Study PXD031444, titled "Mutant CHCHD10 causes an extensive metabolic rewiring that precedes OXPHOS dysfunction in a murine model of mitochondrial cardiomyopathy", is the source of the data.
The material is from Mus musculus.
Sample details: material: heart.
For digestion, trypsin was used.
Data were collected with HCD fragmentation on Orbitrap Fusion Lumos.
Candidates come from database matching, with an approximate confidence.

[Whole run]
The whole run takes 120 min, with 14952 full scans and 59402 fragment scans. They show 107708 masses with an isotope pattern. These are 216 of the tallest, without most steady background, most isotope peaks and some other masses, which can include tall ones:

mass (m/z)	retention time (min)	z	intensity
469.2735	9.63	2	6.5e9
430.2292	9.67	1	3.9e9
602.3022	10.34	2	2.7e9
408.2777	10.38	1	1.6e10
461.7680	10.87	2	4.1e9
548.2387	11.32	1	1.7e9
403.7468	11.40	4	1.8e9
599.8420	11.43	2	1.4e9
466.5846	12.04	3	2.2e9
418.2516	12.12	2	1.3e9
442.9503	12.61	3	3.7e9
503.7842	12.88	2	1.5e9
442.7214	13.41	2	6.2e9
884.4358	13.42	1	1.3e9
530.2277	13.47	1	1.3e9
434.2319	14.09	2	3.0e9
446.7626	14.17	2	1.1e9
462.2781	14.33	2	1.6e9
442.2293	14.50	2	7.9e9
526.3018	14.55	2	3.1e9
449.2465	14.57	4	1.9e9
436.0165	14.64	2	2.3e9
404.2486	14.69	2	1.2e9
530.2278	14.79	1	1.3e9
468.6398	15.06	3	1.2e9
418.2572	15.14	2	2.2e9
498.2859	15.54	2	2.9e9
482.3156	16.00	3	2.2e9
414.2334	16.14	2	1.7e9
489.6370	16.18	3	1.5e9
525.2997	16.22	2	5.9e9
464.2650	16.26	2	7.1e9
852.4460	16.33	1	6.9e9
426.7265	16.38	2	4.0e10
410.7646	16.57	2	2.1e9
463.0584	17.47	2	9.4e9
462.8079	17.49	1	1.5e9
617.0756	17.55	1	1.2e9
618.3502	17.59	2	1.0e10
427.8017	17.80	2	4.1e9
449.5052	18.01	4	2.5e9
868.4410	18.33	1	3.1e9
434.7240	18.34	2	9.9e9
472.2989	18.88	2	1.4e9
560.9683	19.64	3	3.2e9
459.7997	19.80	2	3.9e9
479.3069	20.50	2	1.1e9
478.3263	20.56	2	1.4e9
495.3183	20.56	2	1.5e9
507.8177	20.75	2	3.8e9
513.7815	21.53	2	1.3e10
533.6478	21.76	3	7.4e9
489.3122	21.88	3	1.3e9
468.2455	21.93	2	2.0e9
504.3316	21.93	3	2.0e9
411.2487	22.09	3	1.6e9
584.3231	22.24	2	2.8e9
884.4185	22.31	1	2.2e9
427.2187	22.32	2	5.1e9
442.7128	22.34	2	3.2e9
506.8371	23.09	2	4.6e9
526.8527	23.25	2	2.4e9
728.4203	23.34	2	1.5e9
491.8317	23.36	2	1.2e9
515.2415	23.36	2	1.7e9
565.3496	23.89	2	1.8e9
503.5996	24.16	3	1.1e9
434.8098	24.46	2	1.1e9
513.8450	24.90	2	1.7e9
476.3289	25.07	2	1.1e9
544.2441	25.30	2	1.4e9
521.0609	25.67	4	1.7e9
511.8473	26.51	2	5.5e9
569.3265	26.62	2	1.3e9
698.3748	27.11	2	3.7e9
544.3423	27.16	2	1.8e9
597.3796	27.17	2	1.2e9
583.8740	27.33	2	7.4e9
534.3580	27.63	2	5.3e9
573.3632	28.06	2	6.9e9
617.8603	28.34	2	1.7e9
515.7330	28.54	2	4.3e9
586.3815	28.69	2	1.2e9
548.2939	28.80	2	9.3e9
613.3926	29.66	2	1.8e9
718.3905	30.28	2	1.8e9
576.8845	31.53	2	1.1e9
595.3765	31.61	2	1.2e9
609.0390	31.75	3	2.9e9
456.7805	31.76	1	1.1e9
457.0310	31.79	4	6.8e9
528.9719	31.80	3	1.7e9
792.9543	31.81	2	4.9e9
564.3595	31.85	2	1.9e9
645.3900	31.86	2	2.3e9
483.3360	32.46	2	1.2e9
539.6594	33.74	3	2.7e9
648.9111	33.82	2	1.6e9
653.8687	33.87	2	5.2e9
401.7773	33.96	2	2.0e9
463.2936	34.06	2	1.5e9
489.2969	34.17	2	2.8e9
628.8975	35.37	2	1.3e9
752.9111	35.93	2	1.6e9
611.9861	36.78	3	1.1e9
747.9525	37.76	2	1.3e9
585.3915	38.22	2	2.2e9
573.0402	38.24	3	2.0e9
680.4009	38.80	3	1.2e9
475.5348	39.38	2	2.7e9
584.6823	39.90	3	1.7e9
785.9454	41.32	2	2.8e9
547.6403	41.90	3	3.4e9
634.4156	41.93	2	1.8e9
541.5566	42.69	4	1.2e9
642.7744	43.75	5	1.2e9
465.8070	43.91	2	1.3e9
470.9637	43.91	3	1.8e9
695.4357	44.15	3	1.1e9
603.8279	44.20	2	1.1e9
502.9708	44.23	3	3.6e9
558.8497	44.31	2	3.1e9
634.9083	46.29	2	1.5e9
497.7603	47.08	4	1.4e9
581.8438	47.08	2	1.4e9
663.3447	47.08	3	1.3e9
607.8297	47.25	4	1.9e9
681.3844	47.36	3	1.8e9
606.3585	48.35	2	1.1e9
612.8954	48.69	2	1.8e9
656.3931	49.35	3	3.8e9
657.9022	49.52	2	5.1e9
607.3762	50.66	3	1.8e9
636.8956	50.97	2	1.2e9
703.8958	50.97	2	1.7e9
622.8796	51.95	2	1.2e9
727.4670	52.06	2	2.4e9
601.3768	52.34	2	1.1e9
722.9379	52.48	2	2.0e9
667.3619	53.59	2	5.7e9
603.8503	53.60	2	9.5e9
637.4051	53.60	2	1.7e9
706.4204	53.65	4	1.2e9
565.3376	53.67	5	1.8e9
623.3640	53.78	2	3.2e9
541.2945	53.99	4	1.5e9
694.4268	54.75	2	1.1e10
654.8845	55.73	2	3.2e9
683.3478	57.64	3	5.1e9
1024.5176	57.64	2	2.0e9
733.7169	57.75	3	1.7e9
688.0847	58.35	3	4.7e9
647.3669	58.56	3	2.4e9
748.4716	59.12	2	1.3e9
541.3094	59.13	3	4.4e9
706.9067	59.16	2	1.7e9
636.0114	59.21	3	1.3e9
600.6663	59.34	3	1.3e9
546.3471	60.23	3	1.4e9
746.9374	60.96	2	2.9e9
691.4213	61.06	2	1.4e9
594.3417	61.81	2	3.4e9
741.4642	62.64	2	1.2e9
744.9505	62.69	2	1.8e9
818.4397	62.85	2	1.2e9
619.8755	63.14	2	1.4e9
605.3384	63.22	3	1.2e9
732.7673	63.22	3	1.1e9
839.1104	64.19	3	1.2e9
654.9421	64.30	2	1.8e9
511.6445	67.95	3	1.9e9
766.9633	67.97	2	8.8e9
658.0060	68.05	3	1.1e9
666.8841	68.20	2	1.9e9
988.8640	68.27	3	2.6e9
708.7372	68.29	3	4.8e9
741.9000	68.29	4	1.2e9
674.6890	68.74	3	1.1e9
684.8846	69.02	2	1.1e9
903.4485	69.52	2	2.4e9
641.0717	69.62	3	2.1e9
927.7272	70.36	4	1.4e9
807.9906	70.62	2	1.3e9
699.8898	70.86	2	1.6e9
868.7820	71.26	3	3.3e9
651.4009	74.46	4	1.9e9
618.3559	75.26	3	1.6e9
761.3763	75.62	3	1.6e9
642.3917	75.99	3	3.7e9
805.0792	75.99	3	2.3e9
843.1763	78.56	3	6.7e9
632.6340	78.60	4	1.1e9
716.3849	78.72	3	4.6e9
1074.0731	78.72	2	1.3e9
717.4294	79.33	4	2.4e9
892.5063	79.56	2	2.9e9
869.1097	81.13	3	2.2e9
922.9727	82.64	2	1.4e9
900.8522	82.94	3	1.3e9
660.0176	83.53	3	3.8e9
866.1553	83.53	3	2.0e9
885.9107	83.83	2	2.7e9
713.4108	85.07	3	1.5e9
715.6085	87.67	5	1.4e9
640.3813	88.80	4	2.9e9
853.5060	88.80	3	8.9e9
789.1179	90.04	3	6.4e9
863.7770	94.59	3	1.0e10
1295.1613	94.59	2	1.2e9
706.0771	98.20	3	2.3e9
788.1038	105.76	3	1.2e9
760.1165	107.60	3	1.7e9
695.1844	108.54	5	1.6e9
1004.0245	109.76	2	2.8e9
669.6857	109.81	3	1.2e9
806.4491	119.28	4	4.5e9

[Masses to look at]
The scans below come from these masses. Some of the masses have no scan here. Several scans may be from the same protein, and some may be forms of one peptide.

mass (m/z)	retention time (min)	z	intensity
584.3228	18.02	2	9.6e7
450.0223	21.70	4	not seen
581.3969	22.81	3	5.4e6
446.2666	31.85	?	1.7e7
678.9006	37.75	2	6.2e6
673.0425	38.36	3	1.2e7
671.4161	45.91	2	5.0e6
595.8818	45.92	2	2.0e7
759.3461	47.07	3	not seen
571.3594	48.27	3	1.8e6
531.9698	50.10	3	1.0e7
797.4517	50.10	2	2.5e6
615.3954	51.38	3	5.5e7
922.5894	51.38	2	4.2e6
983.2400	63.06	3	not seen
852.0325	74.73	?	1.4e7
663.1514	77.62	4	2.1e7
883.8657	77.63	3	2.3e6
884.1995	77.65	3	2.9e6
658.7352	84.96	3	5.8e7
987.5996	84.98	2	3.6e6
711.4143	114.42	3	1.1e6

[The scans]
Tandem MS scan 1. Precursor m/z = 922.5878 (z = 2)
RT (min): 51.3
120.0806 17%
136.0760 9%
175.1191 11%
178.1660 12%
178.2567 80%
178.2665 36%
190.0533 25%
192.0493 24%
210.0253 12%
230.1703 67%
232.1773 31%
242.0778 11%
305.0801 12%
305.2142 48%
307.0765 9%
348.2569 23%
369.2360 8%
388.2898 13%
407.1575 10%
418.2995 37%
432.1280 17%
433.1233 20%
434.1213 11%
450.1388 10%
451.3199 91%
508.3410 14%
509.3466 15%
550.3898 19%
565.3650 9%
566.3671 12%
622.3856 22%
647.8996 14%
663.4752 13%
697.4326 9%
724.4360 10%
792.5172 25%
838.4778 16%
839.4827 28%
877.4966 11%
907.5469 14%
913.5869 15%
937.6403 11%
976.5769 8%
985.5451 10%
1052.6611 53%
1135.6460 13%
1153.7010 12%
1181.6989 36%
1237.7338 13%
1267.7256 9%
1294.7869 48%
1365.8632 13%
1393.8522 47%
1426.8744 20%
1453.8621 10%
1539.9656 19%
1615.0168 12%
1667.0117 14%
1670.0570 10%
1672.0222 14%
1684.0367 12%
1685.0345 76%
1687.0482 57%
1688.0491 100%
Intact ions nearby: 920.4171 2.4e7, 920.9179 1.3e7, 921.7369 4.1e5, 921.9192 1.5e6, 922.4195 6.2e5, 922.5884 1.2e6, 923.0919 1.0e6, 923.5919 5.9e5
Matched peaks: cleaved tag (305.2142), b1 (418.2995), y1 (451.3199), y2 (550.3898), b6^2+ (647.8996), y3 (663.4752), b7^2+ (697.4326), y4 (792.5172), y5 (907.5469), precursor-18^2+ (913.5869), b3 (937.6403), b4 (1052.6611), b5 (1181.6989), b6 (1294.7869), a7 (1365.8632), b7 (1393.8522), y7 (1426.8744)
Ranked matches:
#1 (+304.21)-LSK(+304.21)DELVK(+304.21)	99%
From: Collagen alpha-1(VI) chain (Col6a1, Q04857)

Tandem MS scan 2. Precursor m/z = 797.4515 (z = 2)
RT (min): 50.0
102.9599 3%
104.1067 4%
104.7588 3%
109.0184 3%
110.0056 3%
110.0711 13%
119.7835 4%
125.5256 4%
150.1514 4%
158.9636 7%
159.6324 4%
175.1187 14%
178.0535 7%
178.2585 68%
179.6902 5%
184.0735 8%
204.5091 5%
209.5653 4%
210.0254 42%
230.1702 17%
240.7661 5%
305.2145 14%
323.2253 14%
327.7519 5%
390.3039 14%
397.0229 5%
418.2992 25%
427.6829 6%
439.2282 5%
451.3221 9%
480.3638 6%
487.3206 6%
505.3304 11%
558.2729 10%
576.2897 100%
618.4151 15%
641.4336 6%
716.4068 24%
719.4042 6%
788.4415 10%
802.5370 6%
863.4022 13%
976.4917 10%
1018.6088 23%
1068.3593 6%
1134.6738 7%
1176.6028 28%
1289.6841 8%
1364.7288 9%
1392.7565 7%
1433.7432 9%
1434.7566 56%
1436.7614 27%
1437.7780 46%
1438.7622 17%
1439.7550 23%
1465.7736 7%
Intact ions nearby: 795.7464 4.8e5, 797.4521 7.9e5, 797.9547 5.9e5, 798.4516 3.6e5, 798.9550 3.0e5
Matched peaks: imm(H) (110.0711), y1 (175.1187), cleaved tag (305.2145), a1 (390.3039), b1 (418.2992), y3 (439.2282), b2-18 (487.3206), b2 (505.3304), y4 (576.2897), b3 (618.4151), precursor-18^2+ (788.4415), b5 (802.5370), y7 (863.4022), y8 (976.4917), b7 (1018.6088), y10 (1176.6028)
Ranked matches:
#1 (+304.21)-LSIIATDHTYR	99%
From: Collagen alpha-1(VI) chain (Col6a1, Q04857)

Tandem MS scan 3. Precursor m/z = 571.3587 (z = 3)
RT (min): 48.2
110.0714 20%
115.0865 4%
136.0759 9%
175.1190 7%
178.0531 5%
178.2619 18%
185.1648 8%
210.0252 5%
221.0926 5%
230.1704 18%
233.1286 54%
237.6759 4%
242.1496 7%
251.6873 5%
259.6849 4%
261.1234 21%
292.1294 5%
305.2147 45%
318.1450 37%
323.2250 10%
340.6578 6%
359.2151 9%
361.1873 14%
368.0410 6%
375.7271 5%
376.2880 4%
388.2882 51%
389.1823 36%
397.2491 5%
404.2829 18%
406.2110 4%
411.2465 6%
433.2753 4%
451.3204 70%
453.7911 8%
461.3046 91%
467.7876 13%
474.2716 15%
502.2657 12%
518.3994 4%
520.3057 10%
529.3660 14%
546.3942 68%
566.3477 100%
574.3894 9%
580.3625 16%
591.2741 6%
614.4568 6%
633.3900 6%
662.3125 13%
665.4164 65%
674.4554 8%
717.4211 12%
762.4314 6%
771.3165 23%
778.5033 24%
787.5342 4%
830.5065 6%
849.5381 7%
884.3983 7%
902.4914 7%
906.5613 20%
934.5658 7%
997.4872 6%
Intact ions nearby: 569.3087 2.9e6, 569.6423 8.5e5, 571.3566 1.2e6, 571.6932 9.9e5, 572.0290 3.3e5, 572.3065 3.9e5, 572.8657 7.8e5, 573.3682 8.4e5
Matched peaks: imm(Y) (136.0759), internal-GAL (242.1496), internal-YGA (292.1294), cleaved tag (305.2147), internal-PYG (318.1450), internal-PYGA (389.1823), y1 (451.3204), b6^2+ (467.7876), internal-PYGAL (502.2657), a2 (518.3994), b2-17 (529.3660), b2 (546.3942), y2 (566.3477), y3 (665.4164), y4 (778.5033), y5 (849.5381), y6 (906.5613), b6 (934.5658)
Ranked matches:
#1 LK(+304.21)PYGALVDK(+304.21)	99%
From: Collagen alpha-1(VI) chain (Col6a1, Q04857)

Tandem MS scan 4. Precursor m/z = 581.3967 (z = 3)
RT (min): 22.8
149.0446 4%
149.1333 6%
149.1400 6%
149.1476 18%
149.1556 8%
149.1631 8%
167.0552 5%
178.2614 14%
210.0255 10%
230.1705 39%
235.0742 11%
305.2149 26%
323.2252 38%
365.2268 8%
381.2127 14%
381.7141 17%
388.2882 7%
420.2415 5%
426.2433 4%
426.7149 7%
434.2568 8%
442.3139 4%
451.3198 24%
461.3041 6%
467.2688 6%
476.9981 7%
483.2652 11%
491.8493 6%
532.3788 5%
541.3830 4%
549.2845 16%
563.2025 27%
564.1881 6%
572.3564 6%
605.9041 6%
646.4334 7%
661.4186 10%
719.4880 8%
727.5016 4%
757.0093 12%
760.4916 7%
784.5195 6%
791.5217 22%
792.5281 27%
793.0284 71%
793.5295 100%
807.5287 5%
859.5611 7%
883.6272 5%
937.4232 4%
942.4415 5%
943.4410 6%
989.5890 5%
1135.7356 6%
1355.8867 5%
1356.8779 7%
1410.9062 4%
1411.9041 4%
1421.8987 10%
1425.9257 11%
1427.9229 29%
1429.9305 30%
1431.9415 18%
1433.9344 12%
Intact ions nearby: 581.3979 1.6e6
Matched peaks: cleaved tag (305.2149), y2^2+ (442.3139), y1 (451.3198), y3^2+ (491.8493), b2 (532.3788), y4^2+ (541.3830), y5^2+ (605.9041), b6^2+ (646.4334), b3 (661.4186), b4 (760.4916), b5 (859.5611), y2 (883.6272)
Ranked matches:
#1 VK(+304.21)EVVK(+304.21)K(+304.21)	70%
#2 anything else	30%
From: Heat shock protein HSP 90-beta (Hsp90ab1, P11499), if the peptide is right

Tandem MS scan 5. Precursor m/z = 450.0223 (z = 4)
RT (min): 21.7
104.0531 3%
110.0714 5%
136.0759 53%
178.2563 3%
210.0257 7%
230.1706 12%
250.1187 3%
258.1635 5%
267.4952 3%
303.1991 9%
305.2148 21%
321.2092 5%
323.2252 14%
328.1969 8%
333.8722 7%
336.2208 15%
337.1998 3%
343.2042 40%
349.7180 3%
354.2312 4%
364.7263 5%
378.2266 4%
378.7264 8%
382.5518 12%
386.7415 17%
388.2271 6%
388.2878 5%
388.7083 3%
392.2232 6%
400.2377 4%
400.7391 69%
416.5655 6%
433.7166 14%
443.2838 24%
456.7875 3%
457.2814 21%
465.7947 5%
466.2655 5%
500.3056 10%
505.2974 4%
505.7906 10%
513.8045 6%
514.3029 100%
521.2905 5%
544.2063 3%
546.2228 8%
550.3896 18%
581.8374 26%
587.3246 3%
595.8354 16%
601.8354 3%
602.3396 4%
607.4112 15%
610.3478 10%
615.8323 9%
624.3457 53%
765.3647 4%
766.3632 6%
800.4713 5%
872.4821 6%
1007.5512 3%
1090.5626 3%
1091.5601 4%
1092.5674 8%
Matched peaks: no ion series assigned
Ranked matches: unidentified

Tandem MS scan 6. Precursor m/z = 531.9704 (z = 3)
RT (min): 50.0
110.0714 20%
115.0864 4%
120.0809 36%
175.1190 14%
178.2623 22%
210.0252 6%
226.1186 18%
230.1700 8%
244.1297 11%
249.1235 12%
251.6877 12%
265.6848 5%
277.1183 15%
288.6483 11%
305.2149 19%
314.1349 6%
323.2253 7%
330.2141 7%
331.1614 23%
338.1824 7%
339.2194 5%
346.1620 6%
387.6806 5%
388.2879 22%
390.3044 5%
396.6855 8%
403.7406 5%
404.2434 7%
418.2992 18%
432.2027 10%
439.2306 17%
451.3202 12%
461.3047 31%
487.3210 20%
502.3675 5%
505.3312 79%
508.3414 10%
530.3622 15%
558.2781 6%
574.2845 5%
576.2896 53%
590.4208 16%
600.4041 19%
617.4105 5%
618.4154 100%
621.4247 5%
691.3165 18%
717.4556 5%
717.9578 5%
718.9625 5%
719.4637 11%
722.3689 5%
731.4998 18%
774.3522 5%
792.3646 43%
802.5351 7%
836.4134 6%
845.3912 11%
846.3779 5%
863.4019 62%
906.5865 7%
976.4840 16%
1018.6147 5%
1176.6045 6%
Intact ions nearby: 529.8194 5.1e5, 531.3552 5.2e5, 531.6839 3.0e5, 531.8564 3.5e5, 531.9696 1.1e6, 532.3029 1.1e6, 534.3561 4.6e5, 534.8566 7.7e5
Same neutral mass as scan 2, at another charge and at about the same time. The peaks in common include that scan's b5, b7, y1, y3, y4, y7, y8 and y10.
Matched peaks: imm(H) (110.0714), y1 (175.1190), y4^2+ (288.6483), cleaved tag (305.2149), y2 (338.1824), y5^2+ (346.1620), y6-18^2+ (387.6806), a1 (390.3044), y6^2+ (396.6855), b1 (418.2992), y7^2+ (432.2027), y3 (439.2306), b2-18 (487.3210), b2 (505.3312), y4-18 (558.2781), y4 (576.2896), a3 (590.4208), b3-18 (600.4041), b3 (618.4154), y5 (691.3165), b4 (731.4998), y6-18 (774.3522), y6 (792.3646), b5 (802.5351), y7-18 (845.3912), y7-17 (846.3779), y7 (863.4019), y8 (976.4840), b7 (1018.6147), y10 (1176.6045)
Ranked matches:
#1 (+304.21)-LSIIATDHTYR	99%
From: Collagen alpha-1(VI) chain (Col6a1, Q04857)

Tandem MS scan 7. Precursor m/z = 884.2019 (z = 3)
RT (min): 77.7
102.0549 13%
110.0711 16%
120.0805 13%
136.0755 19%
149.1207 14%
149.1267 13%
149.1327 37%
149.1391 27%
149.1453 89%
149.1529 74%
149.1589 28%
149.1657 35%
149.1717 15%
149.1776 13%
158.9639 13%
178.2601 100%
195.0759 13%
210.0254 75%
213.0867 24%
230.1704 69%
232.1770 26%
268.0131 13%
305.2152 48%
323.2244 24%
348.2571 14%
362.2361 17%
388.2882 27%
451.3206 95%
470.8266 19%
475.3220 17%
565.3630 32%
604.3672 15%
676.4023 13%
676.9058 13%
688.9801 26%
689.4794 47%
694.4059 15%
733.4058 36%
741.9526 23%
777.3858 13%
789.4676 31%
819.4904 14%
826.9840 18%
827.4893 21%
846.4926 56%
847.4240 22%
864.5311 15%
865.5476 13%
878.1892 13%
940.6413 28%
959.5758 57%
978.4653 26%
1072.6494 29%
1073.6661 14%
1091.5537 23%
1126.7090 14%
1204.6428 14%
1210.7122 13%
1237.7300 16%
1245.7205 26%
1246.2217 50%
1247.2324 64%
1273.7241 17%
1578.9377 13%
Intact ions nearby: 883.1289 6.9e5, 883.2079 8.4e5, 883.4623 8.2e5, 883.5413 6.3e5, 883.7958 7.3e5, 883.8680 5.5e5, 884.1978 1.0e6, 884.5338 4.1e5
Matched peaks: imm(E) (102.0549), imm(H) (110.0711), cleaved tag (305.2152), b1 (362.2361), y1 (451.3206), b2 (475.3220), y2 (565.3630), b3 (604.3672), y3-18 (676.4023), y3 (694.4059), b4 (733.4058), y9^2+ (789.4676), b5 (846.4926), precursor-17^3+ (878.1892), b6 (959.5758), b7 (1072.6494), y4 (1126.7090), b10 (1273.7241)
Ranked matches:
#1 (+304.21)-GLEELLIGGSHLK(+304.21)ENK(+304.21) selected as M+1	99%
From: Collagen alpha-1(VI) chain (Col6a1, Q04857)

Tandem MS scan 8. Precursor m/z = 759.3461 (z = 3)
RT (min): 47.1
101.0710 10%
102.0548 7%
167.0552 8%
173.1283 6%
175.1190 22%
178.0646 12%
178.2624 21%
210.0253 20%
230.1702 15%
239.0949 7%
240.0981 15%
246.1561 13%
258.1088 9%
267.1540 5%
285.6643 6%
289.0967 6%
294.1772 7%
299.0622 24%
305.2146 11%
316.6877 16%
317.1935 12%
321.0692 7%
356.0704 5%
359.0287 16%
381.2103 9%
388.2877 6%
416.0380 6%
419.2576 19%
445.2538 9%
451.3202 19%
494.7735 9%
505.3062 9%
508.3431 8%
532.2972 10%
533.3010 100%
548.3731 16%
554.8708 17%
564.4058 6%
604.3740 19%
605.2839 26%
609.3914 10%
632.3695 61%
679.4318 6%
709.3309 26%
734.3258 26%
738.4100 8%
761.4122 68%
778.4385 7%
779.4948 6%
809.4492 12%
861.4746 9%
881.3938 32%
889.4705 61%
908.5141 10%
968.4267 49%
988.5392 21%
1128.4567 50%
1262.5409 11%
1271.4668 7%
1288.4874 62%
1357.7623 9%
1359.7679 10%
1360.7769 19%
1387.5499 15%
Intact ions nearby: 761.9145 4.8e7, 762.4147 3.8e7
Matched peaks: imm(Q) (101.0710), imm(E) (102.0548), y1 (175.1190), internal-EQ-18 (240.0981), y2 (246.1561), internal-EQ (258.1088), internal-C(+57.02)Q (289.0967), cleaved tag (305.2146), y3 (317.1935), internal-C(+57.02)C(+57.02) (321.0692), b1 (419.2576), y4 (445.2538), a2 (505.3062), b2 (533.3010), a3 (604.3740), y5 (605.2839), b3 (632.3695), y6 (734.3258), b4 (761.4122), a5 (861.4746), y7 (881.3938), b5 (889.4705), y8 (968.4267), b6 (988.5392), y9 (1128.4567), y10-17 (1271.4668), y10 (1288.4874), y11 (1387.5499)
Ranked matches:
#1 (+304.21)-NNVEQVC(+57.02)C(+57.02)SFEC(+57.02)QAAR	99%
From: Collagen alpha-1(VI) chain (Col6a1, Q04857)

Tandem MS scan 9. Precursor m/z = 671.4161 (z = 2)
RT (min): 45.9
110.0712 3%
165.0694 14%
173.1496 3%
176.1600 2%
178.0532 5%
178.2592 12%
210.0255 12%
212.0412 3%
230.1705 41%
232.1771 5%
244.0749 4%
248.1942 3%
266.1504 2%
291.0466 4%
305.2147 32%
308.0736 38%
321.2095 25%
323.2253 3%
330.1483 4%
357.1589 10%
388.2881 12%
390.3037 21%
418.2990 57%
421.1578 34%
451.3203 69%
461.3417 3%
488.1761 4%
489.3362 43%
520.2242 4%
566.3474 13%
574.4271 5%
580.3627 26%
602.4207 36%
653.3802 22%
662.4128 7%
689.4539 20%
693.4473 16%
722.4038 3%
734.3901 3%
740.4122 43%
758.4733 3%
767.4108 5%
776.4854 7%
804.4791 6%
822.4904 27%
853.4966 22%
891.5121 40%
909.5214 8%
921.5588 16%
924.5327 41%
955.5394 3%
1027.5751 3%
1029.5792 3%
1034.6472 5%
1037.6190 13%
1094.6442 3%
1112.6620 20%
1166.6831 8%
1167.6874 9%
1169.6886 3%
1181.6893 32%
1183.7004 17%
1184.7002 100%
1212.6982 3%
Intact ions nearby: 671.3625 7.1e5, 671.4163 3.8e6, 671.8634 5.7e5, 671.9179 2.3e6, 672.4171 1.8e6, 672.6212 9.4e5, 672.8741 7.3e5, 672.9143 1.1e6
Matched peaks: cleaved tag (305.2147), a1 (390.3037), b1 (418.2990), y1 (451.3203), a2 (461.3417), b2 (489.3362), y2 (566.3474), a3 (574.4271), b3 (602.4207), y3 (653.3802), precursor-18^2+ (662.4128), b4 (689.4539), y4-18 (722.4038), y4 (740.4122), b5-18 (758.4733), b5 (776.4854), y5 (853.4966), b6 (891.5121), y6 (924.5327)
Ranked matches:
#1 (+304.21)-LALSSDK(+304.21)	99%
From: COMM domain-containing protein 8 (Commd8, Q9CZG3)

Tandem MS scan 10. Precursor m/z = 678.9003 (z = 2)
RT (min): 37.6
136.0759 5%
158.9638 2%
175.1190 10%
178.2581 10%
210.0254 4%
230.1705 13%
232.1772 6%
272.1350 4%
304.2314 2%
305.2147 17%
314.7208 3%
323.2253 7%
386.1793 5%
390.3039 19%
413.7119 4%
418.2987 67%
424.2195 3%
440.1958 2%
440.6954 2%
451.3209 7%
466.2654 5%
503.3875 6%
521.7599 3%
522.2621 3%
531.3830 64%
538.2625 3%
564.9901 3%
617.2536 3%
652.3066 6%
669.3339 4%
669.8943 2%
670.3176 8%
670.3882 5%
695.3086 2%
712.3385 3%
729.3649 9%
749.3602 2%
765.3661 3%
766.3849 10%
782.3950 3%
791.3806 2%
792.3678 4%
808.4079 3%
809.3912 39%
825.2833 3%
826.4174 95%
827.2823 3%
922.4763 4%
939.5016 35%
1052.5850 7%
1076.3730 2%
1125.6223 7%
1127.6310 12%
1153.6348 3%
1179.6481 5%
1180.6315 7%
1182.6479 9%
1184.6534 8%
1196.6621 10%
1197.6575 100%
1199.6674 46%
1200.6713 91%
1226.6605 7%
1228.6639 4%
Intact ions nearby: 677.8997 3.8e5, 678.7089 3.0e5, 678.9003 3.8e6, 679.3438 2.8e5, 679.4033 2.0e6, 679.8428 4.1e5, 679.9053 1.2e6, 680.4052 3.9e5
Matched peaks: y1 (175.1190), y2-17 (272.1350), cleaved tag (305.2147), y3-17 (386.1793), a1 (390.3039), y7^2+ (413.7119), b1 (418.2987), internal-PPTQ (424.2195), a2 (503.3875), b2 (531.3830), internal-PPTQN (538.2625), internal-PPTQNN (652.3066), precursor-18^2+ (669.8943), precursor-17^2+ (670.3882), y6-17 (712.3385), y6 (729.3649), y7-18 (808.4079), y7-17 (809.3912), y7 (826.4174), y8-17 (922.4763), y8 (939.5016)
Ranked matches:
#1 (+304.21)-LLPPTQNNR	99%
From: Collagen alpha-1(VI) chain (Col6a1, Q04857)

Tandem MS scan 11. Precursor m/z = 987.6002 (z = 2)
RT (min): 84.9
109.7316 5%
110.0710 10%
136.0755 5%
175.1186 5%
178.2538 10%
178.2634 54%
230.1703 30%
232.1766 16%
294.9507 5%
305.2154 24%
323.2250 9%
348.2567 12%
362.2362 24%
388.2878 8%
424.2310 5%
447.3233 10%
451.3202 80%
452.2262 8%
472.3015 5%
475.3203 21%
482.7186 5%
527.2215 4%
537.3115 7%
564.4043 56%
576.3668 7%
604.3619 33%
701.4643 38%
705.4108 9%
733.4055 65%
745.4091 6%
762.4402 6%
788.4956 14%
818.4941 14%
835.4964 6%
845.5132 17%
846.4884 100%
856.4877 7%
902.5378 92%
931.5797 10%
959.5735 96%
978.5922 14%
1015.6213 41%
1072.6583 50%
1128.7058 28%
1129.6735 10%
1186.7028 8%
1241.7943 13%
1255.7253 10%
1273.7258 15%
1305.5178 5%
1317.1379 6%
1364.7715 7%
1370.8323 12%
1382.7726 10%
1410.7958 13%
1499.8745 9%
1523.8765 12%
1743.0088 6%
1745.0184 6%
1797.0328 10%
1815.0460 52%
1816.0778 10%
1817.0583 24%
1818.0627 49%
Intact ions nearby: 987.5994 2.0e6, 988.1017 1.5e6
Matched peaks: imm(H) (110.0710), cleaved tag (305.2154), b1 (362.2362), a2 (447.3233), y1 (451.3202), b2 (475.3203), y2 (564.4043), a3 (576.3668), b3 (604.3619), y3 (701.4643), a4 (705.4108), b4 (733.4055), b12^2+ (762.4402), y4 (788.4956), a5 (818.4941), y5 (845.5132), b5 (846.4884), y6 (902.5378), a6 (931.5797), b6 (959.5735), precursor-18^2+ (978.5922), y7 (1015.6213), b7 (1072.6583), y8 (1128.7058), b8 (1129.6735), b9 (1186.7028), y9 (1241.7943), b10-18 (1255.7253), b10 (1273.7258), y10 (1370.8323), b11 (1410.7958), y11 (1499.8745), b12 (1523.8765)
Ranked matches:
#1 (+304.21)-GLEELLIGGSHLK(+304.21)	99%
From: Collagen alpha-1(VI) chain (Col6a1, Q04857)

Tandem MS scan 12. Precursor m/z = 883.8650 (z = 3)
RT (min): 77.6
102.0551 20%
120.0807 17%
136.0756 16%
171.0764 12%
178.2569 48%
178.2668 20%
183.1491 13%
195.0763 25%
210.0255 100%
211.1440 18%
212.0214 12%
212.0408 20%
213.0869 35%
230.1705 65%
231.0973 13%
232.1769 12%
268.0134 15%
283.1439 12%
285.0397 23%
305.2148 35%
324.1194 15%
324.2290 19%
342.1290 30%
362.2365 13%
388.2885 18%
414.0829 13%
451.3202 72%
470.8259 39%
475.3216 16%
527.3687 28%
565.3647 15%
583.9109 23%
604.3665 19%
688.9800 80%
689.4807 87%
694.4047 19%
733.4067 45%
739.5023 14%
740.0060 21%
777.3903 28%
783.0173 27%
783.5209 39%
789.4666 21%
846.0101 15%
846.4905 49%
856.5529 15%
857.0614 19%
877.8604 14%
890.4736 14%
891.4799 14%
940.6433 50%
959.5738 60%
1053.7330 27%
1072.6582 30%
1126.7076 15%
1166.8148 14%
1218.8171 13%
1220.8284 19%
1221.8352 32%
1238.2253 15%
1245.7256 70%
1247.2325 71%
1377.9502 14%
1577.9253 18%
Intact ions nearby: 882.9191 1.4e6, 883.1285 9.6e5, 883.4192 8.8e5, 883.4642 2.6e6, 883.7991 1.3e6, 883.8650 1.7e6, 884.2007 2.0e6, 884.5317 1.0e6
Relative to scan 11, the neutral mass is about 675.39 Da heavier. The peaks in common include scan 11's b1, b2, b3, b4, b5, b6, b7 and y1. Moved by the same mass: scan 11's y6 to 1577.9253 (y9 here).
Matched peaks: imm(E) (102.0551), cleaved tag (305.2148), b1 (362.2365), y1 (451.3202), b2 (475.3216), y2 (565.3647), b3 (604.3665), y3 (694.4047), b4 (733.4067), y9^2+ (789.4666), y10^2+ (846.0101), b5 (846.4905), precursor-18^3+ (877.8604), b6 (959.5738), b7 (1072.6582), y4 (1126.7076), y9 (1577.9253)
Ranked matches:
#1 (+304.21)-GLEELLIGGSHLK(+304.21)ENK(+304.21)	99%
From: Collagen alpha-1(VI) chain (Col6a1, Q04857)

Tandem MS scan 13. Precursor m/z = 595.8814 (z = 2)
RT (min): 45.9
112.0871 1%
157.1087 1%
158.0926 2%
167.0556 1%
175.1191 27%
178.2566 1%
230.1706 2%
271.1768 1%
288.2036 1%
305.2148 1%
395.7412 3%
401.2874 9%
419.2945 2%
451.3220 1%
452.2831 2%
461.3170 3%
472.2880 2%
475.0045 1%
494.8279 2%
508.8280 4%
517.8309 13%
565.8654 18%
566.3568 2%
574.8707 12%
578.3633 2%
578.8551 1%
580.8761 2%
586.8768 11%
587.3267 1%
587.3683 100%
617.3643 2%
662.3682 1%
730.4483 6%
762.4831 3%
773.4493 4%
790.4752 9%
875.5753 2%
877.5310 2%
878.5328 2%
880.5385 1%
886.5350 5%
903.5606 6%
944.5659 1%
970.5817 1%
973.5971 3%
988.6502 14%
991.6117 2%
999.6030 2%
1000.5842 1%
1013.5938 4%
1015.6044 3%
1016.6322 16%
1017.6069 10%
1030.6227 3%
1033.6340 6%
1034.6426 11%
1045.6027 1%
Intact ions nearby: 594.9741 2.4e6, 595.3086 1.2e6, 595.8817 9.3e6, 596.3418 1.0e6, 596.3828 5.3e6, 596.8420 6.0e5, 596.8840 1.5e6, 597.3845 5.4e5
Matched peaks: imm(R-17) (112.0871), y1-18 (157.1087), y1-17 (158.0926), y1 (175.1191), y2-17 (271.1768), y2 (288.2036), cleaved tag (305.2148), b4^2+ (395.7412), y3 (401.2874), b5^2+ (452.2831), b1 (461.3170), b6^2+ (508.8280), precursor-18^2+ (586.8768), precursor-17^2+ (587.3683), y5 (617.3643), y6 (730.4483), a4 (762.4831), b4-17 (773.4493), b4 (790.4752), b5-17 (886.5350), b5 (903.5606)
Ranked matches:
#1 (+304.21)-RLSELLR	90%
From: Heat shock protein HSP 90-beta (Hsp90ab1, P11499) (or a close relative)

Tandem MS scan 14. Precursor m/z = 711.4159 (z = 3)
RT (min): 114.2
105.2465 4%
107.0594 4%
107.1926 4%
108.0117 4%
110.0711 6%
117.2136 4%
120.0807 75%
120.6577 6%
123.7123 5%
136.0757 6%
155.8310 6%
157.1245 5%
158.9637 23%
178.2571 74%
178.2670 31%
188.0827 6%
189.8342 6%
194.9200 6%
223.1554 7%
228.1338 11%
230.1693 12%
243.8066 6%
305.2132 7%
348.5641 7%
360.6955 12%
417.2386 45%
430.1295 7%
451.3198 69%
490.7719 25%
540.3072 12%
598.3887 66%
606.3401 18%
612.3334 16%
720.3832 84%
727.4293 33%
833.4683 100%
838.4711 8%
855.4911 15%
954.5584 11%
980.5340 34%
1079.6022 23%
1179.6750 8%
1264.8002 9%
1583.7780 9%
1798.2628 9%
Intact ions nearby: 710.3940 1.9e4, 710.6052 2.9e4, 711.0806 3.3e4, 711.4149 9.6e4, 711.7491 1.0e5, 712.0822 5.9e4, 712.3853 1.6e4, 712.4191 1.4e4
Matched peaks: imm(F) (120.0807), internal-NL (228.1338), cleaved tag (305.2132), y1 (451.3198), y2 (598.3887), b3 (606.3401), b4 (720.3832), y3 (727.4293), b5 (833.4683), y4-17 (838.4711), y4 (855.4911), y5 (954.5584), b6 (980.5340), b7 (1079.6022)
Ranked matches:
#1 (+304.21)-SVDNLFVVVQEFK(+304.21)	99%
From: tRNA (guanine(6)-N(2))-methyltransferase THUMP3 (Thumpd3, P97770)

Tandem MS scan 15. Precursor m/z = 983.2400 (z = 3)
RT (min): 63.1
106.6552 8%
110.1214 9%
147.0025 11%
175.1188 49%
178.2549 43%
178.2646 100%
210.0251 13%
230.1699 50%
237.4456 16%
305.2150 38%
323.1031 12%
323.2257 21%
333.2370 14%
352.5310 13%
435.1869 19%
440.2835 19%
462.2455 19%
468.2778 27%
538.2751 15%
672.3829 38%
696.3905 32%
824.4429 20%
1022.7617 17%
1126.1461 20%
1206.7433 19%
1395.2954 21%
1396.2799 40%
Matched peaks: y1 (175.1188), cleaved tag (305.2150), a1 (440.2835), y3 (462.2455), b1 (468.2778), y5 (672.3829), b3 (696.3905), b4 (824.4429), y13^2+ (1126.1461)
Ranked matches:
#1 (+304.21)-YIDQEELNK(+304.21)TK(+304.21)PIWTR selected as M+1	85%
#2 anything else	15%
From: Heat shock protein HSP 90-beta (Hsp90ab1, P11499) (or a close relative)

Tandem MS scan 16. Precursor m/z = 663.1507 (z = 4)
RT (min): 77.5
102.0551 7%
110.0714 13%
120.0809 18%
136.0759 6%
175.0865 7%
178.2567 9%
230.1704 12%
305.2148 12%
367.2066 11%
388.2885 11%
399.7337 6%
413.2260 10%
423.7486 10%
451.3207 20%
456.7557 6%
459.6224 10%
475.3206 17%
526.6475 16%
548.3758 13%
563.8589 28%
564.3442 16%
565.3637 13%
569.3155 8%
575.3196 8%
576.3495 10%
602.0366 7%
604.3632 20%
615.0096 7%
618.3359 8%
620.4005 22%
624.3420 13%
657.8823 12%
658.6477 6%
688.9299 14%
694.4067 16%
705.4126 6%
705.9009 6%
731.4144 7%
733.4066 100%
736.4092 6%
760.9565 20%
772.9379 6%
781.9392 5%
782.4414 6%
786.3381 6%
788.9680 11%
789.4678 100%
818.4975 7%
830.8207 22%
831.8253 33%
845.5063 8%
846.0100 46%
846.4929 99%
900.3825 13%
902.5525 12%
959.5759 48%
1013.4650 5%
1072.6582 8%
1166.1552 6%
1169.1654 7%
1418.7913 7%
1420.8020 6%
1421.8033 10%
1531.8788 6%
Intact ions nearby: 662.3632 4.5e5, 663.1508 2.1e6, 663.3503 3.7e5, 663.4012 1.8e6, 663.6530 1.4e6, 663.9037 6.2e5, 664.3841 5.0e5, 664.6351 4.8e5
Same neutral mass as scan 12, at another charge and at about the same time. The peaks in common include scan 12's b5, b6, b7, y1, y2, y3, y9^2+ and y10^2+.
Matched peaks: imm(E) (102.0551), imm(H) (110.0714), cleaved tag (305.2148), y1 (451.3207), y6^3+ (459.6224), b2 (475.3206), y9^3+ (526.6475), y4^2+ (563.8589), y10^3+ (564.3442), y2 (565.3637), y11^3+ (602.0366), b3 (604.3632), y5^2+ (620.4005), precursor-18^4+ (658.6477), y6^2+ (688.9299), y3 (694.4067), a4 (705.4126), b11^2+ (705.9009), b4 (733.4066), y8^2+ (760.9565), y9^2+ (789.4678), a5 (818.4975), y10^2+ (846.0100), b5 (846.4929), y11^2+ (902.5525), b6 (959.5759), b7 (1072.6582)
Ranked matches:
#1 (+304.21)-GLEELLIGGSHLK(+304.21)ENK(+304.21)	99%
From: Collagen alpha-1(VI) chain (Col6a1, Q04857)

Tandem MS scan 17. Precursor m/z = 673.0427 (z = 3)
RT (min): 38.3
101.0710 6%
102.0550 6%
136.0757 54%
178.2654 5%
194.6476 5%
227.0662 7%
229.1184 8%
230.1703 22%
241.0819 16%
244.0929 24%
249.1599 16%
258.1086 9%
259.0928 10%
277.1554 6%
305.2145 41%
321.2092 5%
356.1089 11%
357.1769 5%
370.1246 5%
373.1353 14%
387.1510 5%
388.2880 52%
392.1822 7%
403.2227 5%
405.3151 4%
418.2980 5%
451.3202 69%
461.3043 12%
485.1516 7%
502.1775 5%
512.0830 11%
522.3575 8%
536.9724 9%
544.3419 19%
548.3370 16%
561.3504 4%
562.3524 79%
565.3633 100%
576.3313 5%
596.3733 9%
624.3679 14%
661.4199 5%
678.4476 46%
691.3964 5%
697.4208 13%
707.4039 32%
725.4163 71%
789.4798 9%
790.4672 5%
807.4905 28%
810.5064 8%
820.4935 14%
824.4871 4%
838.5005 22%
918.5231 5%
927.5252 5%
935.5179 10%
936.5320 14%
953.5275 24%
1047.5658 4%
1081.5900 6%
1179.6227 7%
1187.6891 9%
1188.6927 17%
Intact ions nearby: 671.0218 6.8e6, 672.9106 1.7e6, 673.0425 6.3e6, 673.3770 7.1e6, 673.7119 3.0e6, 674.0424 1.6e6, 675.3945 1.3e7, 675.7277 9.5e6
Matched peaks: imm(Q) (101.0710), a1 (102.0550), imm(Y) (136.0757), internal-ID (229.1184), internal-EE-18 (241.0819), internal-DQ (244.0929), internal-YI-28 (249.1599), internal-QE (258.1086), internal-EE (259.0928), internal-YI (277.1554), cleaved tag (305.2145), internal-IDQ (357.1769), internal-DQE (373.1353), internal-QEE (387.1510), internal-YID (392.1822), y1 (451.3202), internal-DQEE (502.1775), b2-18 (544.3419), y2-17 (548.3370), b2 (562.3524), y2 (565.3633), internal-K(+304.21)Y (596.3733), y3-17 (661.4199), y3 (678.4476), a3 (697.4208), b3-18 (707.4039), b3 (725.4163), y4-18 (789.4798), y4-17 (790.4672), y4 (807.4905), a4 (810.5064), b4-18 (820.4935), internal-K(+304.21)YID (824.4871), b4 (838.5005), y5-18 (918.5231), b5-18 (935.5179), y5 (936.5320), b5 (953.5275), y6-17 (1047.5658), b6 (1081.5900), y7 (1179.6227)
Ranked matches:
#1 EK(+304.21)YIDQEELNK(+304.21)	99%
From: Heat shock protein HSP 90-beta (Hsp90ab1, P11499) (or a close relative)

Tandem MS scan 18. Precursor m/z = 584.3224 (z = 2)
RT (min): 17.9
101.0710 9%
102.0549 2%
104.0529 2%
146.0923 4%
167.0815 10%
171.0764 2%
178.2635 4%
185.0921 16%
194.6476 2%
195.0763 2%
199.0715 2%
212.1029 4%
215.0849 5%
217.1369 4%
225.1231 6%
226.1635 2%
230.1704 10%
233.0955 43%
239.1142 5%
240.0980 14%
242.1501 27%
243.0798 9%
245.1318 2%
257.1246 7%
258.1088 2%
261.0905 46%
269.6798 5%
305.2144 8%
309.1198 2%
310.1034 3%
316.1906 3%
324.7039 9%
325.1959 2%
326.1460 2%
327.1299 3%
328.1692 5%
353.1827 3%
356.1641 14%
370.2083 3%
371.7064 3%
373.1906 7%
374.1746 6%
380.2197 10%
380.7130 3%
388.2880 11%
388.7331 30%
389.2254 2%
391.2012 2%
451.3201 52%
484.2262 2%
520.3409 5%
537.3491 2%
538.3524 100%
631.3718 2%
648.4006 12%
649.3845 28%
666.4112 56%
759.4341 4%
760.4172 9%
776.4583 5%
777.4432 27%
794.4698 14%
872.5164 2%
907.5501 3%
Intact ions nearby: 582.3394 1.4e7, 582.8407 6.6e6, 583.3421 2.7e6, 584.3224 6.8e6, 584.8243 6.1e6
Matched peaks: imm(Q) (101.0710), a1 (102.0549), imm(M) (104.0529), internal-ML-28 (217.1369), a2 (233.0955), internal-LQ (242.1501), b2-18 (243.0798), internal-ML (245.1318), internal-QQ (257.1246), b2 (261.0905), cleaved tag (305.2144), b3-18 (356.1641), internal-LQQ (370.2083), internal-MLQ (373.1906), b3 (374.1746), y4-18^2+ (388.7331), y4-17^2+ (389.2254), y1 (451.3201), b4-18 (484.2262), y2-18 (520.3409), y2 (538.3524), y3-18 (648.4006), y3-17 (649.3845), y3 (666.4112), y4-18 (776.4583), y4-17 (777.4432), y4 (794.4698), y5 (907.5501)
Ranked matches:
#1 EMLQQSK(+304.21)	99%
From: Heat shock protein HSP 90-beta (Hsp90ab1, P11499) (or a close relative)

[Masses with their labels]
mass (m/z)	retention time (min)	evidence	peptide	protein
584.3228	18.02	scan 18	EMLQQSK(+304.21)	Hsp90ab1 (or a close relative)
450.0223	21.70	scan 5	unlabelled	-
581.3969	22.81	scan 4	VK(+304.21)EVVK(+304.21)K(+304.21) (uncertain)	Hsp90ab1, if the peptide is right
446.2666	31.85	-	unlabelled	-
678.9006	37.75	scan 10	(+304.21)-LLPPTQNNR	Col6a1
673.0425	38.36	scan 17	EK(+304.21)YIDQEELNK(+304.21)	Hsp90ab1 (or a close relative)
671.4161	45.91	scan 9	(+304.21)-LALSSDK(+304.21)	Commd8
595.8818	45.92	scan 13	(+304.21)-RLSELLR	Hsp90ab1 (or a close relative)
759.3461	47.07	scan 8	(+304.21)-NNVEQVC(+57.02)C(+57.02)SFEC(+57.02)QAAR	Col6a1
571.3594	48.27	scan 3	LK(+304.21)PYGALVDK(+304.21)	Col6a1
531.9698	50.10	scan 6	(+304.21)-LSIIATDHTYR	Col6a1
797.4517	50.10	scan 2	(+304.21)-LSIIATDHTYR	Col6a1
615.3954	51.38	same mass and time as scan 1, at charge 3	(+304.21)-LSK(+304.21)DELVK(+304.21)	Col6a1
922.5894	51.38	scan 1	(+304.21)-LSK(+304.21)DELVK(+304.21)	Col6a1
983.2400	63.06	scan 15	(+304.21)-YIDQEELNK(+304.21)TK(+304.21)PIWTR selected as M+1	Hsp90ab1 (or a close relative)
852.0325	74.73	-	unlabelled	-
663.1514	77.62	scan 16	(+304.21)-GLEELLIGGSHLK(+304.21)ENK(+304.21)	Col6a1
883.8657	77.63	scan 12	(+304.21)-GLEELLIGGSHLK(+304.21)ENK(+304.21)	Col6a1
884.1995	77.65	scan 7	(+304.21)-GLEELLIGGSHLK(+304.21)ENK(+304.21) selected as M+1	Col6a1
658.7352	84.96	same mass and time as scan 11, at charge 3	(+304.21)-GLEELLIGGSHLK(+304.21)	Col6a1
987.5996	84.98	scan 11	(+304.21)-GLEELLIGGSHLK(+304.21)	Col6a1
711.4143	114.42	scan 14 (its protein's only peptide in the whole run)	(+304.21)-SVDNLFVVVQEFK(+304.21)	Thumpd3 (rests on one peptide)

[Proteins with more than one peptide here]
- Scans 1, 2, 3, 6, 7, 8, 10, 11, 12 and 16: 7 peptides of Collagen alpha-1(VI) chain (Col6a1, Q04857). These scans cover residues 51-60, 135-150, 199-209, 240-255, 644-651 and 713-721 of its 1025 residues.
- Scans 13, 15, 17 and 18: 4 peptides of Heat shock protein HSP 90-beta (Hsp90ab1, P11499). These scans cover residues 274-291, 393-399 and 450-456 of its 724 residues. Each could also come from a close relative. Scan 4 may belong here too.